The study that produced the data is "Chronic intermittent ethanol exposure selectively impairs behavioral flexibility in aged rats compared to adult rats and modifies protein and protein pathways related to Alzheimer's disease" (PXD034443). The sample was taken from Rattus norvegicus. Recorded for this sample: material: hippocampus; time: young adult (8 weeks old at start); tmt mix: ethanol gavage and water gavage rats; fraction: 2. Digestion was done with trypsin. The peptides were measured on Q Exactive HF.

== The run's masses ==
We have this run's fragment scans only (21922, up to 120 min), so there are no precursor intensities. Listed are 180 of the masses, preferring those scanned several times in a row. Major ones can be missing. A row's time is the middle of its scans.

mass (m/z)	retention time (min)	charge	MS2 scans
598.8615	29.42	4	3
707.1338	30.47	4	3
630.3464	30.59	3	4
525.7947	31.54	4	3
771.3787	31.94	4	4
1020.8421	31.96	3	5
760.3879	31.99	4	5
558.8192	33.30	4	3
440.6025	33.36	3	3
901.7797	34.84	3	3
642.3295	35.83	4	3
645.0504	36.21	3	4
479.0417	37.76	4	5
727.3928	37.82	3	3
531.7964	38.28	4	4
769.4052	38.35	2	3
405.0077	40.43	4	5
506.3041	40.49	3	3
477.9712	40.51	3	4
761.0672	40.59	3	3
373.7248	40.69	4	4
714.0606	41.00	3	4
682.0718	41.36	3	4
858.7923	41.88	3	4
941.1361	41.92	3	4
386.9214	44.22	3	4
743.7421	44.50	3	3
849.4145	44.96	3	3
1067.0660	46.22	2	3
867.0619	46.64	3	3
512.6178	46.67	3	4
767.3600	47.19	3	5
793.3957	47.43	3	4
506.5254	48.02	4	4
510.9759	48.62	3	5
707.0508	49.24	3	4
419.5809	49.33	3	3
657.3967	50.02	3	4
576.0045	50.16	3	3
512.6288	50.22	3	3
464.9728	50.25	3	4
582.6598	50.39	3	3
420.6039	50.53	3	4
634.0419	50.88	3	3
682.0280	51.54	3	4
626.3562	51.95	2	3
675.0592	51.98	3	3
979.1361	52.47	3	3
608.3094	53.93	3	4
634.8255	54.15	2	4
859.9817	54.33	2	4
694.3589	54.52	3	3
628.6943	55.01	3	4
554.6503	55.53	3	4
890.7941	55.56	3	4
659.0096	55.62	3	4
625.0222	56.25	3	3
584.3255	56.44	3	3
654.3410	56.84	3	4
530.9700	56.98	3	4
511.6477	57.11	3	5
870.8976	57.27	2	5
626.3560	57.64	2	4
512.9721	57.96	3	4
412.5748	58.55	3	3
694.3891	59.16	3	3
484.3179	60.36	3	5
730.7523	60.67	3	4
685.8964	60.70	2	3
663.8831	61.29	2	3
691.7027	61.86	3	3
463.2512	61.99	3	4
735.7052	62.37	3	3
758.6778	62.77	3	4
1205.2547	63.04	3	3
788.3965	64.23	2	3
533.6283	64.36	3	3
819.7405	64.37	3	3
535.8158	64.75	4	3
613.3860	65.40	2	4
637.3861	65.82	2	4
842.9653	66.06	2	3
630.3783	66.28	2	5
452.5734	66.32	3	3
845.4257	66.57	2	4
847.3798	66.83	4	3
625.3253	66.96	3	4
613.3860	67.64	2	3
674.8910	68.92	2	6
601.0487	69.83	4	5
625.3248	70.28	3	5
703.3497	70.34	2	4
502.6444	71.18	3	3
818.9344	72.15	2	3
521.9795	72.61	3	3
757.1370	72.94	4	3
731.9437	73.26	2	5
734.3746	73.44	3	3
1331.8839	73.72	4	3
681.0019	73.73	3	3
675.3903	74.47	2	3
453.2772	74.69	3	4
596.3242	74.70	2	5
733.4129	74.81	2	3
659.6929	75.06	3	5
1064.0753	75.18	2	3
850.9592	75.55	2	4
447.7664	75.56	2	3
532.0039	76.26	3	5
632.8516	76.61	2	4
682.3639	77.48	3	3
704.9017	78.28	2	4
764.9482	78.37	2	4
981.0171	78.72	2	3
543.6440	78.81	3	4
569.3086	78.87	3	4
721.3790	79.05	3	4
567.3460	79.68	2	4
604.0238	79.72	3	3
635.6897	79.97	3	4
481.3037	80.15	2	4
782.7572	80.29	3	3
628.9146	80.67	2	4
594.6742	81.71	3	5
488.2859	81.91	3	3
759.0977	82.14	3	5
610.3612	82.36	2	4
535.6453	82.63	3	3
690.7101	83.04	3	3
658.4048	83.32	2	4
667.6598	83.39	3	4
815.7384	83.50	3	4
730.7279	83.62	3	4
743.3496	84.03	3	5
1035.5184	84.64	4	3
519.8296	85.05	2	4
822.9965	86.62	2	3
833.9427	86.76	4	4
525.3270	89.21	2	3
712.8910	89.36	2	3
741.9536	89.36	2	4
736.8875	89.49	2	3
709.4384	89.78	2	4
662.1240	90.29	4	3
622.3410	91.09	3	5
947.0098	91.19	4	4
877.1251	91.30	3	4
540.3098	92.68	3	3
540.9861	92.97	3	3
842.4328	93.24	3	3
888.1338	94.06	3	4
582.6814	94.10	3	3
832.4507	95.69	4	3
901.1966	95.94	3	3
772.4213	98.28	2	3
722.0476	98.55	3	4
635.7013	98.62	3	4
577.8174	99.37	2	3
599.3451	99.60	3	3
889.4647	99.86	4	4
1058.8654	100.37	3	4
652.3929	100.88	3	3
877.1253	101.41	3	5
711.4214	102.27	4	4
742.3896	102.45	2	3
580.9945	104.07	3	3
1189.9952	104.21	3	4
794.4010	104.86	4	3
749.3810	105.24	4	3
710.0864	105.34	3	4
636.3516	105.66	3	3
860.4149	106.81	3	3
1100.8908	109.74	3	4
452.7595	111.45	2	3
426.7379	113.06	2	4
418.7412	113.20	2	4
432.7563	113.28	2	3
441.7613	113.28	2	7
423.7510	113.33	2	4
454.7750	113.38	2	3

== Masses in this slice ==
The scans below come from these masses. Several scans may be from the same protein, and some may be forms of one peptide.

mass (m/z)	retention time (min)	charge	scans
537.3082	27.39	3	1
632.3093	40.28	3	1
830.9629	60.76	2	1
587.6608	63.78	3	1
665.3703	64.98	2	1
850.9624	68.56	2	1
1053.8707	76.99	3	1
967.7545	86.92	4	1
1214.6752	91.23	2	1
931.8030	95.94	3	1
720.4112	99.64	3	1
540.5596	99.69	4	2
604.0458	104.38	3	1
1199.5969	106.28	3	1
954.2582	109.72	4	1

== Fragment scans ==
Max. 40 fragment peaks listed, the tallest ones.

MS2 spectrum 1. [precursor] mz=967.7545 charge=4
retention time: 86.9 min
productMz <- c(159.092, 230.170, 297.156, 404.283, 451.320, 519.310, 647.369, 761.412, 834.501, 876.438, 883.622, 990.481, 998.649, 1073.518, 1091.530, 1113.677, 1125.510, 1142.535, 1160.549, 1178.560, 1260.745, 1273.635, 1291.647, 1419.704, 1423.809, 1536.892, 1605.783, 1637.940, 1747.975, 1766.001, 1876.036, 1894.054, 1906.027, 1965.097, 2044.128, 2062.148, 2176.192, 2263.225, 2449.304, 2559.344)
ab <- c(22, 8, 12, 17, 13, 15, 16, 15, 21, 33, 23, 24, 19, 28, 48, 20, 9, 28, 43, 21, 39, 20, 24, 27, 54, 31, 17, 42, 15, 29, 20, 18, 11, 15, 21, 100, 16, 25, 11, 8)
Ion assignments: {"y(1)": 451.320, "y(2)": 883.622, "y(3)": 998.649, "y(4)": 1113.677, "y(5)": 1260.745, "y(6)": 1423.809, "y(7)": 1536.892, "y(8)": 1637.940, "y(9)": 1766.001, "y(10)": 1894.054, "y(11)": 1965.097, "y(12)": 2062.148, "y(13)": 2176.192, "y(14)": 2263.225, "y(15)": 2449.304, "b(1)": 404.283, "b(2)": 519.310, "b(3)": 647.369, "b(4)": 761.412, "b(5)": 876.438, "b(6)": 990.481, "b(7)": 1091.530, "b(8)": 1178.560, "b(9)": 1291.647, "b(10)": 1419.704, "b(11)": 1605.783, "y(9)-18": 1747.975, "y(10)-18": 1876.036, "y(12)-18": 2044.128, "y(16)-18": 2559.344, "b(7)-18": 1073.518, "b(8)-18": 1160.549, "b(9)-18": 1273.635, "int PAQ": 297.156, "immonium W": 159.092}
Best match: (+304.21)-VDQNDNTSLQWSNPAQQTLYFDDK(+304.21)K(+304.21), confident, 99%

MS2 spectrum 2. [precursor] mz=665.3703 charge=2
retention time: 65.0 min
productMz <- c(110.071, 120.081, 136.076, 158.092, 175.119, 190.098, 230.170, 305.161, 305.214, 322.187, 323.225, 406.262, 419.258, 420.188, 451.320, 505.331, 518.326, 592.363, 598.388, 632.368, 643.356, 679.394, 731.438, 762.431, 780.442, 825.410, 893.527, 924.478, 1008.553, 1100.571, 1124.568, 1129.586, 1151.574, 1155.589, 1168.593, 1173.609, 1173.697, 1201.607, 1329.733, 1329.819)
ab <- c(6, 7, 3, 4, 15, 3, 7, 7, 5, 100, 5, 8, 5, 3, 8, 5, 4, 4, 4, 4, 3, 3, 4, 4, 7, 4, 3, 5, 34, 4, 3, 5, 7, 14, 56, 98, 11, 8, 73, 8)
Ion assignments: {"y(1)": 175.119, "y(2)": 322.187, "y(7)": 825.410, "y(8)": 924.478, "b(1)": 406.262, "b(2)": 505.331, "b(3)": 592.363, "b(4)": 679.394, "b(5)": 780.442, "b(6)": 893.527, "b(7)": 1008.553, "y(1)-17": 158.092, "y(2)-17": 305.161, "y(3)-17": 420.188, "b(5)-18": 762.431, "precursor": 1329.733, "immonium F": 120.081, "tag ion": 305.214}
Best match: (+304.21)-TVSSTLDFR, confident, 99%

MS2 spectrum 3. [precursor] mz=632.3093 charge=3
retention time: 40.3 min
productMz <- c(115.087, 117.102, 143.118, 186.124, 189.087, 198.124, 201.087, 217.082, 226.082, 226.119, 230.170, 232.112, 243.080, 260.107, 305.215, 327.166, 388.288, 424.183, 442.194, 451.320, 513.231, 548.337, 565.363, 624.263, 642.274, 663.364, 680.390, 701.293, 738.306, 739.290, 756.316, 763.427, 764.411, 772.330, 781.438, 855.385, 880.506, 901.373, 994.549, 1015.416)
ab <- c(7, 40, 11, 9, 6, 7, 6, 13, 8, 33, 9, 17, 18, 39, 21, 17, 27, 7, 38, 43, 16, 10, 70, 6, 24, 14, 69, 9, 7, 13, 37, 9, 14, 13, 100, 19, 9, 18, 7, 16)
Ion assignments: {"y(1)": 451.320, "y(2)": 565.363, "y(3)": 680.390, "y(4)": 781.438, "y(5)": 880.506, "y(6)": 994.549, "b(2)": 260.107, "b(6)": 701.293, "b(7)": 772.330, "b(8)": 901.373, "b(9)": 1015.416, "y(2)-17": 548.337, "y(3)-17": 663.364, "y(4)-18": 763.427, "y(4)-17": 764.411, "a(2)": 232.112, "int TD-28": 189.087, "int PQ-28": 198.124, "int AE": 201.087, "int TD": 217.082, "int PQ": 226.119, "int PQT": 327.166, "int PQTD": 442.194, "int PQTDA": 513.231, "int PQTDAE": 642.274, "tag ion": 305.215}
Best match: VC(+57.02)PQTDAENVTDNK(+304.21), confident, 99%

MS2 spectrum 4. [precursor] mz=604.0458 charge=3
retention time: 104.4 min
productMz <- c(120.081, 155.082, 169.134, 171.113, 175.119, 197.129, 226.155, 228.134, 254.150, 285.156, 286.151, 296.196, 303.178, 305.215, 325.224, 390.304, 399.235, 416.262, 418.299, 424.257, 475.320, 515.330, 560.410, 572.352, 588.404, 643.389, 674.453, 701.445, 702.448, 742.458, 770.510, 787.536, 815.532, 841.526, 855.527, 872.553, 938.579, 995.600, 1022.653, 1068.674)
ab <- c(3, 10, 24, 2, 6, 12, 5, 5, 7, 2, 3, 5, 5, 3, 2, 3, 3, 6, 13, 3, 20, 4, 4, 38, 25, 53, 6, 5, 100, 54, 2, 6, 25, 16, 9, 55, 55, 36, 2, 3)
Ion assignments: {"y(1)": 175.119, "y(3)": 303.178, "y(4)": 416.262, "y(5)": 515.330, "y(6)": 572.352, "y(7)": 643.389, "y(8)": 742.458, "y(9)": 841.526, "y(10)": 938.579, "y(11)": 995.600, "b(1)": 418.299, "b(2)": 475.320, "b(3)": 588.404, "b(4)": 702.448, "b(5)": 815.532, "b(6)": 872.553, "b(8)": 1068.674, "y(3)-17": 286.151, "y(4)-17": 399.235, "b(6)-17": 855.527, "a(1)": 390.304, "a(3)": 560.410, "a(4)": 674.453, "a(5)": 787.536, "int GP": 155.082, "int PV-28": 169.134, "int GL": 171.113, "int PV": 197.129, "int LN": 228.134, "int GPV": 254.150, "int GLN": 285.156, "int PVV": 296.196, "int PVVAG": 424.257, "tag ion": 305.215}
Best match: (+304.21)-IGLNIGPVVAGVIGAR, confident, 99%

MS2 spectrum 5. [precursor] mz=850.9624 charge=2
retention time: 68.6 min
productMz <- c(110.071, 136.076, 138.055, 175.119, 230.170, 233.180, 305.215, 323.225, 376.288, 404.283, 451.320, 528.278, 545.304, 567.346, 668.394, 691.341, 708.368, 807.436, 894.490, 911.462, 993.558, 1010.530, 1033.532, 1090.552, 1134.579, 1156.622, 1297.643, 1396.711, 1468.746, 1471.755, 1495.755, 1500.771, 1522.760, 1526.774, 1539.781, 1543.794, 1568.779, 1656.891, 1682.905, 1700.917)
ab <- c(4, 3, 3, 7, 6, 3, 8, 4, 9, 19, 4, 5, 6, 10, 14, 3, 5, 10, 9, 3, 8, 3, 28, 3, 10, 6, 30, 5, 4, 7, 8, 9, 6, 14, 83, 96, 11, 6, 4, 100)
Ion assignments: {"y(1)": 175.119, "y(5)": 545.304, "y(6)": 708.368, "y(7)": 807.436, "y(9)": 1033.532, "y(10)": 1134.579, "y(11)": 1297.643, "b(1)": 404.283, "b(2)": 567.346, "b(3)": 668.394, "b(5)": 894.490, "b(6)": 993.558, "b(7)": 1156.622, "y(5)-17": 528.278, "y(6)-17": 691.341, "a(1)": 376.288, "precursor": 1700.917, "immonium Y": 136.076, "tag ion": 305.215}
Best match: (+304.21)-VYTPEVYPTATR, confident, 99%

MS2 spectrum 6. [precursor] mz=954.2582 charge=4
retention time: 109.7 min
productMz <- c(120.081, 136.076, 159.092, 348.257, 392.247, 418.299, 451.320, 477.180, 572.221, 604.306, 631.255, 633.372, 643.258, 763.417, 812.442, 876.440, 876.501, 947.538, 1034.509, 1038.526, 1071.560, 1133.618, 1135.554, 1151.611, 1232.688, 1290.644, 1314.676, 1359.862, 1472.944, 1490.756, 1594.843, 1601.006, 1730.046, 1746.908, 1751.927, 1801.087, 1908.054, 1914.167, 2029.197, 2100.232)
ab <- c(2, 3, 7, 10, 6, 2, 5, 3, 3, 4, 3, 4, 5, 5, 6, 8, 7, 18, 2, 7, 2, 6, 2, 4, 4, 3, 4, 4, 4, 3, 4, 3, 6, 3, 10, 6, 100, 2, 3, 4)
Ion assignments: {"y(8)": 876.440, "y(10)": 1034.509, "y(11)": 1135.554, "b(4)": 763.417, "b(5)": 876.501, "b(6)": 947.538, "b(7)": 1133.618, "b(8)": 1232.688, "b(11)": 1594.843, "b(14)": 1908.054, "y(8)-64": 812.442, "y(11)-64": 1071.560, "immonium F": 120.081, "immonium Y": 136.076, "immonium W": 159.092}
Best match: (+304.21)-TEDLIAWVSQFVTLYPGDILLTGTPPGVGM(+15.99)FR, probable, 90%

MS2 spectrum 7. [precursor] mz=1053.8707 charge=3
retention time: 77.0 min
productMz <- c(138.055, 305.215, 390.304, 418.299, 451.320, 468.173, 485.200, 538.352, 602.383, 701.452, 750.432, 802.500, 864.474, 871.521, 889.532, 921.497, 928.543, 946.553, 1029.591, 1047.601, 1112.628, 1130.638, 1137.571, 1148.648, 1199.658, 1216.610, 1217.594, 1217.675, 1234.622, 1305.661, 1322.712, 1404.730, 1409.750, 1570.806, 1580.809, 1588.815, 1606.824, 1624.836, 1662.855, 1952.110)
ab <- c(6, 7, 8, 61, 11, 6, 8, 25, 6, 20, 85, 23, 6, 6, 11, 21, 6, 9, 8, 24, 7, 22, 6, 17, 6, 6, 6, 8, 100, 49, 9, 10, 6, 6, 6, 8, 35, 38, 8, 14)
Ion assignments: {"y(1)": 451.320, "y(2)": 538.352, "y(4)": 750.432, "y(5)": 864.474, "y(6)": 921.497, "y(8)": 1137.571, "y(9)": 1234.622, "y(10)": 1305.661, "y(11)": 1404.730, "b(1)": 418.299, "b(3)": 602.383, "b(4)": 701.452, "b(5)": 802.500, "b(6)": 889.532, "b(7)": 946.553, "b(8)": 1047.601, "b(9)": 1148.648, "b(11)": 1322.712, "b(12)": 1409.750, "b(14)": 1624.836, "y(9)-18": 1216.610, "y(9)-17": 1217.594, "b(6)-18": 871.521, "b(7)-18": 928.543, "b(8)-18": 1029.591, "b(9)-18": 1130.638, "b(10)-18": 1217.675, "b(14)-18": 1606.824, "a(1)": 390.304, "int PTDGN": 485.200, "tag ion": 305.215}
Best match: (+304.21)-IPSVTSGTTSSSNTMVAPTDGNPDSK(+304.21), confident, 99%

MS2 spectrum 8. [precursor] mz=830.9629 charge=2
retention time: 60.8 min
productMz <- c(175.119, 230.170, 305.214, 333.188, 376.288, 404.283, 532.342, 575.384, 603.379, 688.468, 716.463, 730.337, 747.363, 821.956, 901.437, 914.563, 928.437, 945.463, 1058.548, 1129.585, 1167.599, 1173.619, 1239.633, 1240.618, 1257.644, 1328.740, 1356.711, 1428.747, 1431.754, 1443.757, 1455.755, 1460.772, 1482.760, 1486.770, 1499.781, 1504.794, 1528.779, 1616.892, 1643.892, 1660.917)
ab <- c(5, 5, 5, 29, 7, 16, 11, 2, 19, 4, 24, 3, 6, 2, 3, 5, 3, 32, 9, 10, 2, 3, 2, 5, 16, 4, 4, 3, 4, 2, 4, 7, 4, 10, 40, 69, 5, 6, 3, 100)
Ion assignments: {"y(1)": 175.119, "y(3)": 333.188, "y(7)": 747.363, "y(9)": 945.463, "y(10)": 1058.548, "y(11)": 1129.585, "y(12)": 1257.644, "b(1)": 404.283, "b(2)": 532.342, "b(3)": 603.379, "b(4)": 716.463, "b(6)": 914.563, "b(10)": 1328.740, "y(7)-17": 730.337, "y(9)-17": 928.437, "y(12)-18": 1239.633, "y(12)-17": 1240.618, "a(1)": 376.288, "a(3)": 575.384, "a(4)": 688.468, "precursor-18^2+": 821.956, "precursor": 1660.917, "tag ion": 305.214}
Best match: (+304.21)-VQALPTPTTN(+0.98)GTR, confident, 98%

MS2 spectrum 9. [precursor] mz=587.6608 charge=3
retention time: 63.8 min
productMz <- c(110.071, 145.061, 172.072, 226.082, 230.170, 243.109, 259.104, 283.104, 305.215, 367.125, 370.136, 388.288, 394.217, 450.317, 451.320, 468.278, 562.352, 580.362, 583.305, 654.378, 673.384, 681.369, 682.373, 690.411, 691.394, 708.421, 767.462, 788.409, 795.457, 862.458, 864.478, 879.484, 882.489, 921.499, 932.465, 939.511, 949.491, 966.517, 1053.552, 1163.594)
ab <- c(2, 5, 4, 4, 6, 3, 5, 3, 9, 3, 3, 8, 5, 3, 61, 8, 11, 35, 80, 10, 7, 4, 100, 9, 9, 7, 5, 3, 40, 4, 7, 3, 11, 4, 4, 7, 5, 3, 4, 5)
Ion assignments: {"y(1)": 451.320, "y(2)": 580.362, "y(3)": 708.421, "y(5)": 879.484, "y(6)": 966.517, "b(1)": 468.278, "b(2)": 583.305, "b(3)": 682.373, "b(4)": 795.457, "b(5)": 882.489, "b(6)": 939.511, "b(7)": 1053.552, "y(2)-18": 562.352, "y(3)-18": 690.411, "y(3)-17": 691.394, "y(5)-17": 862.458, "y(6)-17": 949.491, "b(5)-18": 864.478, "b(6)-18": 921.499, "b(8)-18": 1163.594, "a(3)": 654.378, "a(4)": 767.462, "int SG": 145.061, "int GN": 172.072, "int NQ": 243.109, "int SGN": 259.104, "tag ion": 305.215}
Best match: (+304.21)-YDVLSGNQEK(+304.21), confident, 99%

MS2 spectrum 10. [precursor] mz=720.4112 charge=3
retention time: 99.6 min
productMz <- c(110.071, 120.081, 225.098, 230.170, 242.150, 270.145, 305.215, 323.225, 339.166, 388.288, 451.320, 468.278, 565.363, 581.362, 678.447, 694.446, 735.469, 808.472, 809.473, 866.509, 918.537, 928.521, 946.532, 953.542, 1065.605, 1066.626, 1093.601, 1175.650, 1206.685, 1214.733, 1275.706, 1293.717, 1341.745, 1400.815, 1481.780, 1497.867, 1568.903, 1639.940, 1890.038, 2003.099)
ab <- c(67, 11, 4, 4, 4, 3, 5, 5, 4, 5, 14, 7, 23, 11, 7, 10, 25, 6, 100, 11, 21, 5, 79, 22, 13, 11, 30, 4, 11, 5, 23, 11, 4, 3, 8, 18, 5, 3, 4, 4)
Ion assignments: {"y(1)": 451.320, "y(2)": 565.363, "y(3)": 678.447, "y(4)": 735.469, "y(5)": 866.509, "y(6)": 953.542, "y(7)": 1066.626, "b(1)": 468.278, "b(2)": 581.362, "b(3)": 694.446, "b(4)": 809.473, "b(5)": 946.532, "b(6)": 1093.601, "b(7)": 1206.685, "b(8)": 1293.717, "b(10)": 1481.780, "b(5)-18": 928.521, "b(8)-18": 1275.706, "a(5)": 918.537, "a(6)": 1065.605, "immonium H": 110.071, "immonium F": 120.081, "tag ion": 305.215}
Best match: (+304.21)-YLLDHFLSMGINK(+304.21), confident, 99%

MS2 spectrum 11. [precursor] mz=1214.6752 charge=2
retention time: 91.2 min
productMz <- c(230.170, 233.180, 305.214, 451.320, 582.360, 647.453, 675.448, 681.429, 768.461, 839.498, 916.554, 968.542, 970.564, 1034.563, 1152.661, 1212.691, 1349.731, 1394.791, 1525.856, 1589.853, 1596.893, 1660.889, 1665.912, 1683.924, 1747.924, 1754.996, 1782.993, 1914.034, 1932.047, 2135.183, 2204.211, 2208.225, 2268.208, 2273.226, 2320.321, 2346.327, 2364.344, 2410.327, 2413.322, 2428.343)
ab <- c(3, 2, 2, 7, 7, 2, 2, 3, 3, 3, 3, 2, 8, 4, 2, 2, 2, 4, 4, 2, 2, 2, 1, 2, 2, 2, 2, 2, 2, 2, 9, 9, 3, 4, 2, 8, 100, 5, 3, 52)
Ion assignments: {"y(1)": 451.320, "y(2)": 582.360, "y(3)": 681.429, "y(4)": 768.461, "y(5)": 839.498, "y(6)": 968.542, "y(8)": 1152.661, "y(10)": 1394.791, "b(3)": 675.448, "b(6)": 1034.563, "b(11)": 1589.853, "b(12)": 1660.889, "b(13)": 1747.924, "b(6)-64": 970.564, "b(8)-64": 1212.691, "b(11)-64": 1525.856, "b(12)-64": 1596.893, "b(13)-64": 1683.924, "b(14)-64": 1782.993, "b(15)-64": 1914.034, "a(3)": 647.453, "precursor": 2428.343, "tag ion": 305.214}
Best match: (+304.21)-TIRPM(+15.99)DIEAIEASVMK(+304.21), confident, 99%

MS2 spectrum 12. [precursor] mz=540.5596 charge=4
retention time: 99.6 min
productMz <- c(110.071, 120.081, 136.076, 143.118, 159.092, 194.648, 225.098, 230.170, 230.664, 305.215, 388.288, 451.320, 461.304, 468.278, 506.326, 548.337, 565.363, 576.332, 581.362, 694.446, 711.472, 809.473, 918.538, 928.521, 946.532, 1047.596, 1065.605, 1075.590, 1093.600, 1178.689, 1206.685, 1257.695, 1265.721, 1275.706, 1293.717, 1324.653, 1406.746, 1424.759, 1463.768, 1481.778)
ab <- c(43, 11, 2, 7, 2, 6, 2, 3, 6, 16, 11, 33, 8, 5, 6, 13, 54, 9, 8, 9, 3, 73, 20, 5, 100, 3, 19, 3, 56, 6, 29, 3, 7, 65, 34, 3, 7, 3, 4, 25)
Same neutral mass as scan 10, in a different charge state and at about the same time. Recurring here: that scan's b(4), b(5), b(6), b(7), b(8), b(10), y(1) and y(2).
Ion assignments: {"y(1)": 451.320, "y(2)": 565.363, "b(1)": 468.278, "b(2)": 581.362, "b(3)": 694.446, "b(4)": 809.473, "b(5)": 946.532, "b(6)": 1093.600, "b(7)": 1206.685, "b(8)": 1293.717, "b(9)": 1424.759, "b(10)": 1481.778, "y(2)-17": 548.337, "b(5)-18": 928.521, "b(6)-18": 1075.590, "b(8)-18": 1275.706, "b(9)-18": 1406.746, "b(10)-18": 1463.768, "a(5)": 918.538, "a(6)": 1065.605, "a(7)": 1178.689, "a(8)": 1265.721, "immonium H": 110.071, "immonium F": 120.081, "immonium Y": 136.076, "tag ion": 305.215}
Best match: (+304.21)-YLLDHFLSMGINK(+304.21), confident, 99%

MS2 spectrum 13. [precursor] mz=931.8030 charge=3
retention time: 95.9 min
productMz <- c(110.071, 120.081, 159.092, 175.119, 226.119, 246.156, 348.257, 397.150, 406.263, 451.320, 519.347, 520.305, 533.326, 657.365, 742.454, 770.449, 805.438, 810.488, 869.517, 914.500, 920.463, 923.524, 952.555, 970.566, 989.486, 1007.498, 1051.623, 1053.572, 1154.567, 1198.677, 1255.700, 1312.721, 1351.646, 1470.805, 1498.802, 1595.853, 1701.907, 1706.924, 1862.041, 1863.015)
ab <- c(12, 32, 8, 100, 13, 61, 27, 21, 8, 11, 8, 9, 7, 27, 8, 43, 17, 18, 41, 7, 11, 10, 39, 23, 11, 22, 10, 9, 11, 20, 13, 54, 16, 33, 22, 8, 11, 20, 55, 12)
Ion assignments: {"y(1)": 175.119, "y(2)": 246.156, "y(3)": 397.150, "b(1)": 406.263, "b(2)": 520.305, "b(3)": 657.365, "b(4)": 770.449, "b(5)": 869.517, "b(6)": 970.566, "b(8)": 1198.677, "b(9)": 1255.700, "b(10)": 1312.721, "b(11)": 1498.802, "b(12)": 1595.853, "b(6)-18": 952.555, "b(7)-18": 1051.623, "a(4)": 742.454, "a(11)": 1470.805, "int PQ": 226.119, "immonium H": 110.071, "immonium F": 120.081, "immonium W": 159.092}
Best match: (+304.21)-TNHLVTVEGGWPQFGVGAEIC(+47.98)AR, probable, 90%

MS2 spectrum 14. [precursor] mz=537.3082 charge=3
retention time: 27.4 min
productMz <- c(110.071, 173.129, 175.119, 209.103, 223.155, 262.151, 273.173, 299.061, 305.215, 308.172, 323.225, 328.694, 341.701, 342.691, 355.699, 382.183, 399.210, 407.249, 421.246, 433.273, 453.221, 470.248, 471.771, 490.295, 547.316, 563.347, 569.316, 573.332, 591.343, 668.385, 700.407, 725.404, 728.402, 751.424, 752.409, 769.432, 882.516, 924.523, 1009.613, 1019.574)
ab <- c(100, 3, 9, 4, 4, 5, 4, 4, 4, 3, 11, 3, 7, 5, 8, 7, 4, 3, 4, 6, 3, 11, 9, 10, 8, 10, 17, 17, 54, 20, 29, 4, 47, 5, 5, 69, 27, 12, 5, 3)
Ion assignments: {"y(1)": 175.119, "y(2)": 262.151, "y(3)": 399.210, "y(4)": 470.248, "y(5)": 569.316, "y(6)": 668.385, "y(7)": 769.432, "y(8)": 882.516, "y(9)": 1019.574, "b(1)": 433.273, "b(2)": 490.295, "b(3)": 591.343, "b(4)": 728.402, "b(5)^2+": 421.246, "b(6)^2+": 471.771, "y(3)-17": 382.183, "y(4)-17": 453.221, "y(7)-18": 751.424, "y(7)-17": 752.409, "b(3)-18": 573.332, "b(4)-18^2+": 355.699, "b(6)-18": 924.523, "a(3)": 563.347, "a(4)": 700.407, "int AH": 209.103, "int VAH": 308.172, "immonium H": 110.071, "tag ion": 305.215}
Best match: (+304.21)-QGTHITVVAHSR, confident, 99%

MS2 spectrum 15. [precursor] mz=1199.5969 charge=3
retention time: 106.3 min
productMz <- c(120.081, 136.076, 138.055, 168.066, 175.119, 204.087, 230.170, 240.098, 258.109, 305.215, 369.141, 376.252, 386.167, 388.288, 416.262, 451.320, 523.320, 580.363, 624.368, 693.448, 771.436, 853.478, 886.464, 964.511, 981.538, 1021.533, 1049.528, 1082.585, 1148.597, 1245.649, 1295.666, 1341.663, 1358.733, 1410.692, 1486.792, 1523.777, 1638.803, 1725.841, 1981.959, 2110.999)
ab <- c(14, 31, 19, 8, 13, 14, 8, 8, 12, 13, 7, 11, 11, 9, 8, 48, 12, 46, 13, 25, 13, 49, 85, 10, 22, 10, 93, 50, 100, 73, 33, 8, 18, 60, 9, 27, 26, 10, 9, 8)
Ion assignments: {"y(1)": 451.320, "y(2)": 580.363, "y(3)": 693.448, "y(4)": 853.478, "y(5)": 981.538, "y(6)": 1082.585, "y(7)": 1245.649, "y(8)": 1358.733, "y(9)": 1486.792, "b(1)": 376.252, "b(2)": 523.320, "b(3)": 624.368, "b(4)": 771.436, "b(5)": 886.464, "b(6)": 1049.528, "b(7)": 1148.597, "b(8)": 1295.666, "b(9)": 1410.692, "b(10)": 1523.777, "b(11)": 1638.803, "b(12)": 1725.841, "b(14)": 1981.959, "b(15)": 2110.999, "y(5)-17": 964.511, "a(6)": 1021.533, "int QE-18": 240.098, "int QE": 258.109, "int QQE": 386.167, "immonium F": 120.081, "immonium Y": 136.076, "tag ion": 305.215}
Best match: (+304.21)-AFTFDYVFDIDSQQEQIYTQC(+57.02)IEK(+304.21), confident, 99%

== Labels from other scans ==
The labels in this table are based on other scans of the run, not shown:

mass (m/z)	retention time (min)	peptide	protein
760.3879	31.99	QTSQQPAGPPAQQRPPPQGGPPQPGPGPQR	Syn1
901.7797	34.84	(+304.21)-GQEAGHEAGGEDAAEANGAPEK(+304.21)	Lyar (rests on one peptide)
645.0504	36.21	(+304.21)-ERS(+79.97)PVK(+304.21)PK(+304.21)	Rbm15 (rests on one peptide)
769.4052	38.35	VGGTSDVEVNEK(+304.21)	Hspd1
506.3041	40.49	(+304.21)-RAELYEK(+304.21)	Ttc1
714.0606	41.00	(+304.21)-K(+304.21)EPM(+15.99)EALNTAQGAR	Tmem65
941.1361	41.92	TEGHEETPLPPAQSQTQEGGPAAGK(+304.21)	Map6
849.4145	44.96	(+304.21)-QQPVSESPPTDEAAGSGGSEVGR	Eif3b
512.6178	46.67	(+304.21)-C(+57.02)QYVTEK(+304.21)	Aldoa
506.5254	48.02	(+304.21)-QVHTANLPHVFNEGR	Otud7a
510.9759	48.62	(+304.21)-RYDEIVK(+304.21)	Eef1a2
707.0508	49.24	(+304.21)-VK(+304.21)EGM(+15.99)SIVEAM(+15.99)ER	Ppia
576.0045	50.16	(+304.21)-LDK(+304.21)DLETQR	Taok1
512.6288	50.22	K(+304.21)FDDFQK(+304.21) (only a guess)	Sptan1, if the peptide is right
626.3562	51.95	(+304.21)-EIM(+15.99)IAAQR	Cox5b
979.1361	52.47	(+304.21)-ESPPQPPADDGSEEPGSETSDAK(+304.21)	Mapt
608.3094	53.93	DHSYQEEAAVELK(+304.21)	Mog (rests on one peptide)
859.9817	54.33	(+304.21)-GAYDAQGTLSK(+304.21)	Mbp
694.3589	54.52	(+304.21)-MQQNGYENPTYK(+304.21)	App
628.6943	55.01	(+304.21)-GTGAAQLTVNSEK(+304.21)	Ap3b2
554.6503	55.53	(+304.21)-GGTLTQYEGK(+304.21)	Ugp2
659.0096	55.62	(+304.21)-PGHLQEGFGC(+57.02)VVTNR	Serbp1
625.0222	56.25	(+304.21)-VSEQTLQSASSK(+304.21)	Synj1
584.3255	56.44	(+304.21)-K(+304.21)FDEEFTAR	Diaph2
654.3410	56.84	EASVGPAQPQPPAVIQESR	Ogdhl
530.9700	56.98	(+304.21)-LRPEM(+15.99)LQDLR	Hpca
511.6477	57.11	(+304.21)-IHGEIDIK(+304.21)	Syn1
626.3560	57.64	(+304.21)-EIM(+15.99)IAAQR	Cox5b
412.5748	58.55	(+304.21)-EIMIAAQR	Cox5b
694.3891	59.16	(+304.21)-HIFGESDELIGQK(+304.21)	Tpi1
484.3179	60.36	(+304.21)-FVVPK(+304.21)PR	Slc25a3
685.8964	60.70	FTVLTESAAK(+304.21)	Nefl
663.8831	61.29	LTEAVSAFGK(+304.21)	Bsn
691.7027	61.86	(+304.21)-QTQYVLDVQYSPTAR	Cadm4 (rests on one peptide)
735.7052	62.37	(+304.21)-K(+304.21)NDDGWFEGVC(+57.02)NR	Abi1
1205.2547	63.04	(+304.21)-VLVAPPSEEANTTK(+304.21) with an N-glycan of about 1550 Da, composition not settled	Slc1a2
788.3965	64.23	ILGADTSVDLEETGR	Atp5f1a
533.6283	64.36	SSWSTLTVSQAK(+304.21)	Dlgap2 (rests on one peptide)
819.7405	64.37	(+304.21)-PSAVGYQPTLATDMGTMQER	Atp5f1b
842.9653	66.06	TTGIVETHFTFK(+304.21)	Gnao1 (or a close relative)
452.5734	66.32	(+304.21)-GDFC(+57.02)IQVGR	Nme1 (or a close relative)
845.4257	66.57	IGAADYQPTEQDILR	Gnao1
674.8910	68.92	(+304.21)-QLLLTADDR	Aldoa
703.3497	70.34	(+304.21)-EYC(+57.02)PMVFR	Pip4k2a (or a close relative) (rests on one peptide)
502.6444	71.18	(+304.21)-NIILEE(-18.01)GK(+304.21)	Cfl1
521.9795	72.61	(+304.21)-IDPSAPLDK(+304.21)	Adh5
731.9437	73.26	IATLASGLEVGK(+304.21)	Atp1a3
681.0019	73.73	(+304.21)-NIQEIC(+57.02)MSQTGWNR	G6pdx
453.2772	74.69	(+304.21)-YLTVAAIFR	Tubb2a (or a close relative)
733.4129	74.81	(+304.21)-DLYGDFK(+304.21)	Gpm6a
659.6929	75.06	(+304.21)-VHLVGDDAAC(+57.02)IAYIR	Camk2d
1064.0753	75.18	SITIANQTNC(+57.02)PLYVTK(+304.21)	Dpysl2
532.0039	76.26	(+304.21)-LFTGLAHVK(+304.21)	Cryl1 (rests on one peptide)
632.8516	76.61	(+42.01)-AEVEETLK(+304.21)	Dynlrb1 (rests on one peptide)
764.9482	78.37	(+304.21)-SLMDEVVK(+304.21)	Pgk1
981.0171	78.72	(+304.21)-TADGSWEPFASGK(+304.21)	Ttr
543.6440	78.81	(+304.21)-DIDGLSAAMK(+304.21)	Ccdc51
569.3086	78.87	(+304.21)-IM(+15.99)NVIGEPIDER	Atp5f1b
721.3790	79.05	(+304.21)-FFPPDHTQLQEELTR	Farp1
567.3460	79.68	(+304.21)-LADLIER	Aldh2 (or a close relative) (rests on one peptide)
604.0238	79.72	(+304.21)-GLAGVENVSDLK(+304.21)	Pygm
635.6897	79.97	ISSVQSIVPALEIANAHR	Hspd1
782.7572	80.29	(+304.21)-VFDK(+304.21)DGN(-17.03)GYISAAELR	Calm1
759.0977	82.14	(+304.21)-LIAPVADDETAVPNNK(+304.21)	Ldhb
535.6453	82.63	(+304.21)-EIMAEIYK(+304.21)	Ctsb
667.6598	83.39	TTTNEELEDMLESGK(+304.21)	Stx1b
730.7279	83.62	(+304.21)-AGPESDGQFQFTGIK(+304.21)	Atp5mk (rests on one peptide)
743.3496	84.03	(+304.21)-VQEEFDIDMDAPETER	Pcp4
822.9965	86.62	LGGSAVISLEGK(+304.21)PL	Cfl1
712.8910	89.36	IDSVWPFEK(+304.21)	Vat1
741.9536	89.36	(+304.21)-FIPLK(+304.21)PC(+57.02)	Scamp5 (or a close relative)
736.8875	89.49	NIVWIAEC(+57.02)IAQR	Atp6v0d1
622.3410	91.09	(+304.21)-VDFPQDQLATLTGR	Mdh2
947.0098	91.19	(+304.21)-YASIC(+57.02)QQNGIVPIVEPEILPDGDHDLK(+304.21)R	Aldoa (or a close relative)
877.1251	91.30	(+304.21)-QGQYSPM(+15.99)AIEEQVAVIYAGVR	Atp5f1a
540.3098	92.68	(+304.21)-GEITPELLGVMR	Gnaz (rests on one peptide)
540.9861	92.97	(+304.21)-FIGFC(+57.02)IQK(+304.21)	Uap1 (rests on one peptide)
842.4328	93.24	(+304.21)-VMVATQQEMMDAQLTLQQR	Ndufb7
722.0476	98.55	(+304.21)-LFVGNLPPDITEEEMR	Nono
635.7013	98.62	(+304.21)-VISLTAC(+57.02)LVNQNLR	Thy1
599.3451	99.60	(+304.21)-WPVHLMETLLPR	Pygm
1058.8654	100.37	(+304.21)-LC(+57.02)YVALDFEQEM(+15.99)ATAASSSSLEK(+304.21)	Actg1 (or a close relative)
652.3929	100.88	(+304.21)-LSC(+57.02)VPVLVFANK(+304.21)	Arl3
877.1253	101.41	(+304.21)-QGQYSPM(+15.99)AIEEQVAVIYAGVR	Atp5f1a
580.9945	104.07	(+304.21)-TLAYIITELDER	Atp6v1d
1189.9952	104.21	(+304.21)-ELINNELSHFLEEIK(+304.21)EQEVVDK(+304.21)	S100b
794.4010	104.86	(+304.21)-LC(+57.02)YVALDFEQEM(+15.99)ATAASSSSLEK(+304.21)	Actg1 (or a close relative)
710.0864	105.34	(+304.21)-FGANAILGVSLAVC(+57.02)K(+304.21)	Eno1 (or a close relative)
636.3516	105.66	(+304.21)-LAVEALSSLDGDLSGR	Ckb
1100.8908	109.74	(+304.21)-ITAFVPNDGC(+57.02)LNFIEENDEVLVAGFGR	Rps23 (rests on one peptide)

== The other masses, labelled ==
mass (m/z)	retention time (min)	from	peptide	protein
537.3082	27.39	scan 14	(+304.21)-QGTHITVVAHSR	Pdhb
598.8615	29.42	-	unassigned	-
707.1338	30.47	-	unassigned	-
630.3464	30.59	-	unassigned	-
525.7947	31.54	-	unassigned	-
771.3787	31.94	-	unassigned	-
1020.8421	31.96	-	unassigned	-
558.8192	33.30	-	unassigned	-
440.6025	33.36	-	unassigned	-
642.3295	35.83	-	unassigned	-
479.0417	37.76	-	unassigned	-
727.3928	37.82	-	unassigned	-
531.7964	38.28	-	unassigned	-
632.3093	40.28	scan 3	VC(+57.02)PQTDAENVTDNK(+304.21)	Kif21a
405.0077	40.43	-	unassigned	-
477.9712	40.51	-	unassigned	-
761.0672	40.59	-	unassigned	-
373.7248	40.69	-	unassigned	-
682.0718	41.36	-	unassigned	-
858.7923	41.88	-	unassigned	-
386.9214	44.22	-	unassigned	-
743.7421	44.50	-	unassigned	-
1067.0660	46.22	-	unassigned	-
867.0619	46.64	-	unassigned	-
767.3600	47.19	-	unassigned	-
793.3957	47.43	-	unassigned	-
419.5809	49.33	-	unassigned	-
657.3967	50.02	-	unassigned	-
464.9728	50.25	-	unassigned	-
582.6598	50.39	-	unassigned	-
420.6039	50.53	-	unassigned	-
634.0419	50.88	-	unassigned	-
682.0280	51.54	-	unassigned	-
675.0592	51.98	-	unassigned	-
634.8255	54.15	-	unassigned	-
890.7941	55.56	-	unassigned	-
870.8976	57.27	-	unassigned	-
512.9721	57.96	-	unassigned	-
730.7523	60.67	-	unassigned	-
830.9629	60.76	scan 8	(+304.21)-VQALPTPTTN(+0.98)GTR	Kif21a
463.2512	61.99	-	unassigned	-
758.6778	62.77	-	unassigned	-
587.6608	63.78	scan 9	(+304.21)-YDVLSGNQEK(+304.21)	Svop
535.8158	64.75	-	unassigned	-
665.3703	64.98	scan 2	(+304.21)-TVSSTLDFR	Cadm2
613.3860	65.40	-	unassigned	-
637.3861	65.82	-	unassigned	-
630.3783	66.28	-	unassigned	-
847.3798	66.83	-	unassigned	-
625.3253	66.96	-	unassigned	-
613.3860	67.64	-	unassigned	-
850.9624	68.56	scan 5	(+304.21)-VYTPEVYPTATR	Svop
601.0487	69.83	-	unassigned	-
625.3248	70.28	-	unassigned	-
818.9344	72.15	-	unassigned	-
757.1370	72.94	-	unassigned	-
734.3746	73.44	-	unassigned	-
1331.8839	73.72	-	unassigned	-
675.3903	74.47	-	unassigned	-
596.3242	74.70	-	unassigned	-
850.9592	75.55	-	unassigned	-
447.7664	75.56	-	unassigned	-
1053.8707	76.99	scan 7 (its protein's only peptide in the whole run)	(+304.21)-IPSVTSGTTSSSNTMVAPTDGNPDSK(+304.21)	Fryl (rests on one peptide)
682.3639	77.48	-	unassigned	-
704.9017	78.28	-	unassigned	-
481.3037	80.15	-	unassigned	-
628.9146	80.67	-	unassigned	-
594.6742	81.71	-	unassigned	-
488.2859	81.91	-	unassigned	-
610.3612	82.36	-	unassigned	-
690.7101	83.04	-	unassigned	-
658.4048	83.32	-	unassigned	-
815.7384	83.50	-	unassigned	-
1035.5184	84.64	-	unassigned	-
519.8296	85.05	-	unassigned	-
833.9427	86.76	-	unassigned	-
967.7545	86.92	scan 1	(+304.21)-VDQNDNTSLQWSNPAQQTLYFDDK(+304.21)K(+304.21)	Cadm2
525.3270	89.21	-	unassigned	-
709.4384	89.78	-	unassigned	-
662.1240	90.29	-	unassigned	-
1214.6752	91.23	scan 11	(+304.21)-TIRPM(+15.99)DIEAIEASVMK(+304.21)	Pdhb
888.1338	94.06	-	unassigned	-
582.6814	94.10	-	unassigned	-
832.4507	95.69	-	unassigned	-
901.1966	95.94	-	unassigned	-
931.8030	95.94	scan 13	(+304.21)-TNHLVTVEGGWPQFGVGAEIC(+47.98)AR	Pdhb
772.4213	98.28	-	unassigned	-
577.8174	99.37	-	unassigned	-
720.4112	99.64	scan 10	(+304.21)-YLLDHFLSMGINK(+304.21)	Kif21a
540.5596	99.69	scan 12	(+304.21)-YLLDHFLSMGINK(+304.21)	Kif21a
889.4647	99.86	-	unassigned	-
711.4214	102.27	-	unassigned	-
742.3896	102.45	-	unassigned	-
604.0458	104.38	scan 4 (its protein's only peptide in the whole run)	(+304.21)-IGLNIGPVVAGVIGAR	Adcy5 (rests on one peptide)
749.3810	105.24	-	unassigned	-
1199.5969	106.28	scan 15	(+304.21)-AFTFDYVFDIDSQQEQIYTQC(+57.02)IEK(+304.21)	Kif21a
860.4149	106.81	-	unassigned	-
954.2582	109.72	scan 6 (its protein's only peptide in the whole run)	(+304.21)-TEDLIAWVSQFVTLYPGDILLTGTPPGVGM(+15.99)FR	Fahd2a (rests on one peptide)
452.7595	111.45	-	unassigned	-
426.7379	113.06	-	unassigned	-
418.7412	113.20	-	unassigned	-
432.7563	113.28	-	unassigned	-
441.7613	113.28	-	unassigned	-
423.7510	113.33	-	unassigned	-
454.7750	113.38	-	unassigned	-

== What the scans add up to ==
- Scans 1 and 2: 2 peptides of Cell adhesion molecule 2 (Cadm2, Q1WIM2). These scans cover residues 46-70 and 183-191 of its 435 residues.
- Scans 3, 8, 10, 12 and 15: 4 peptides of Kinesin-like protein KIF21A (Kif21a, D3ZCG2). These scans cover residues 48-71, 239-252, 891-903 and 1041-1053 of its 1672 residues.
- Scans 5 and 9: 2 peptides of Synaptic vesicle 2-related protein (Svop, Q9Z2I7). These scans cover residues 264-273 and 446-457 of its 548 residues.
- Scans 11, 13 and 14: 3 peptides of Pyruvate dehydrogenase E1 component subunit beta, mitochondrial (Pdhb, P49432). These scans cover residues 233-244 and 270-308 of its 359 residues.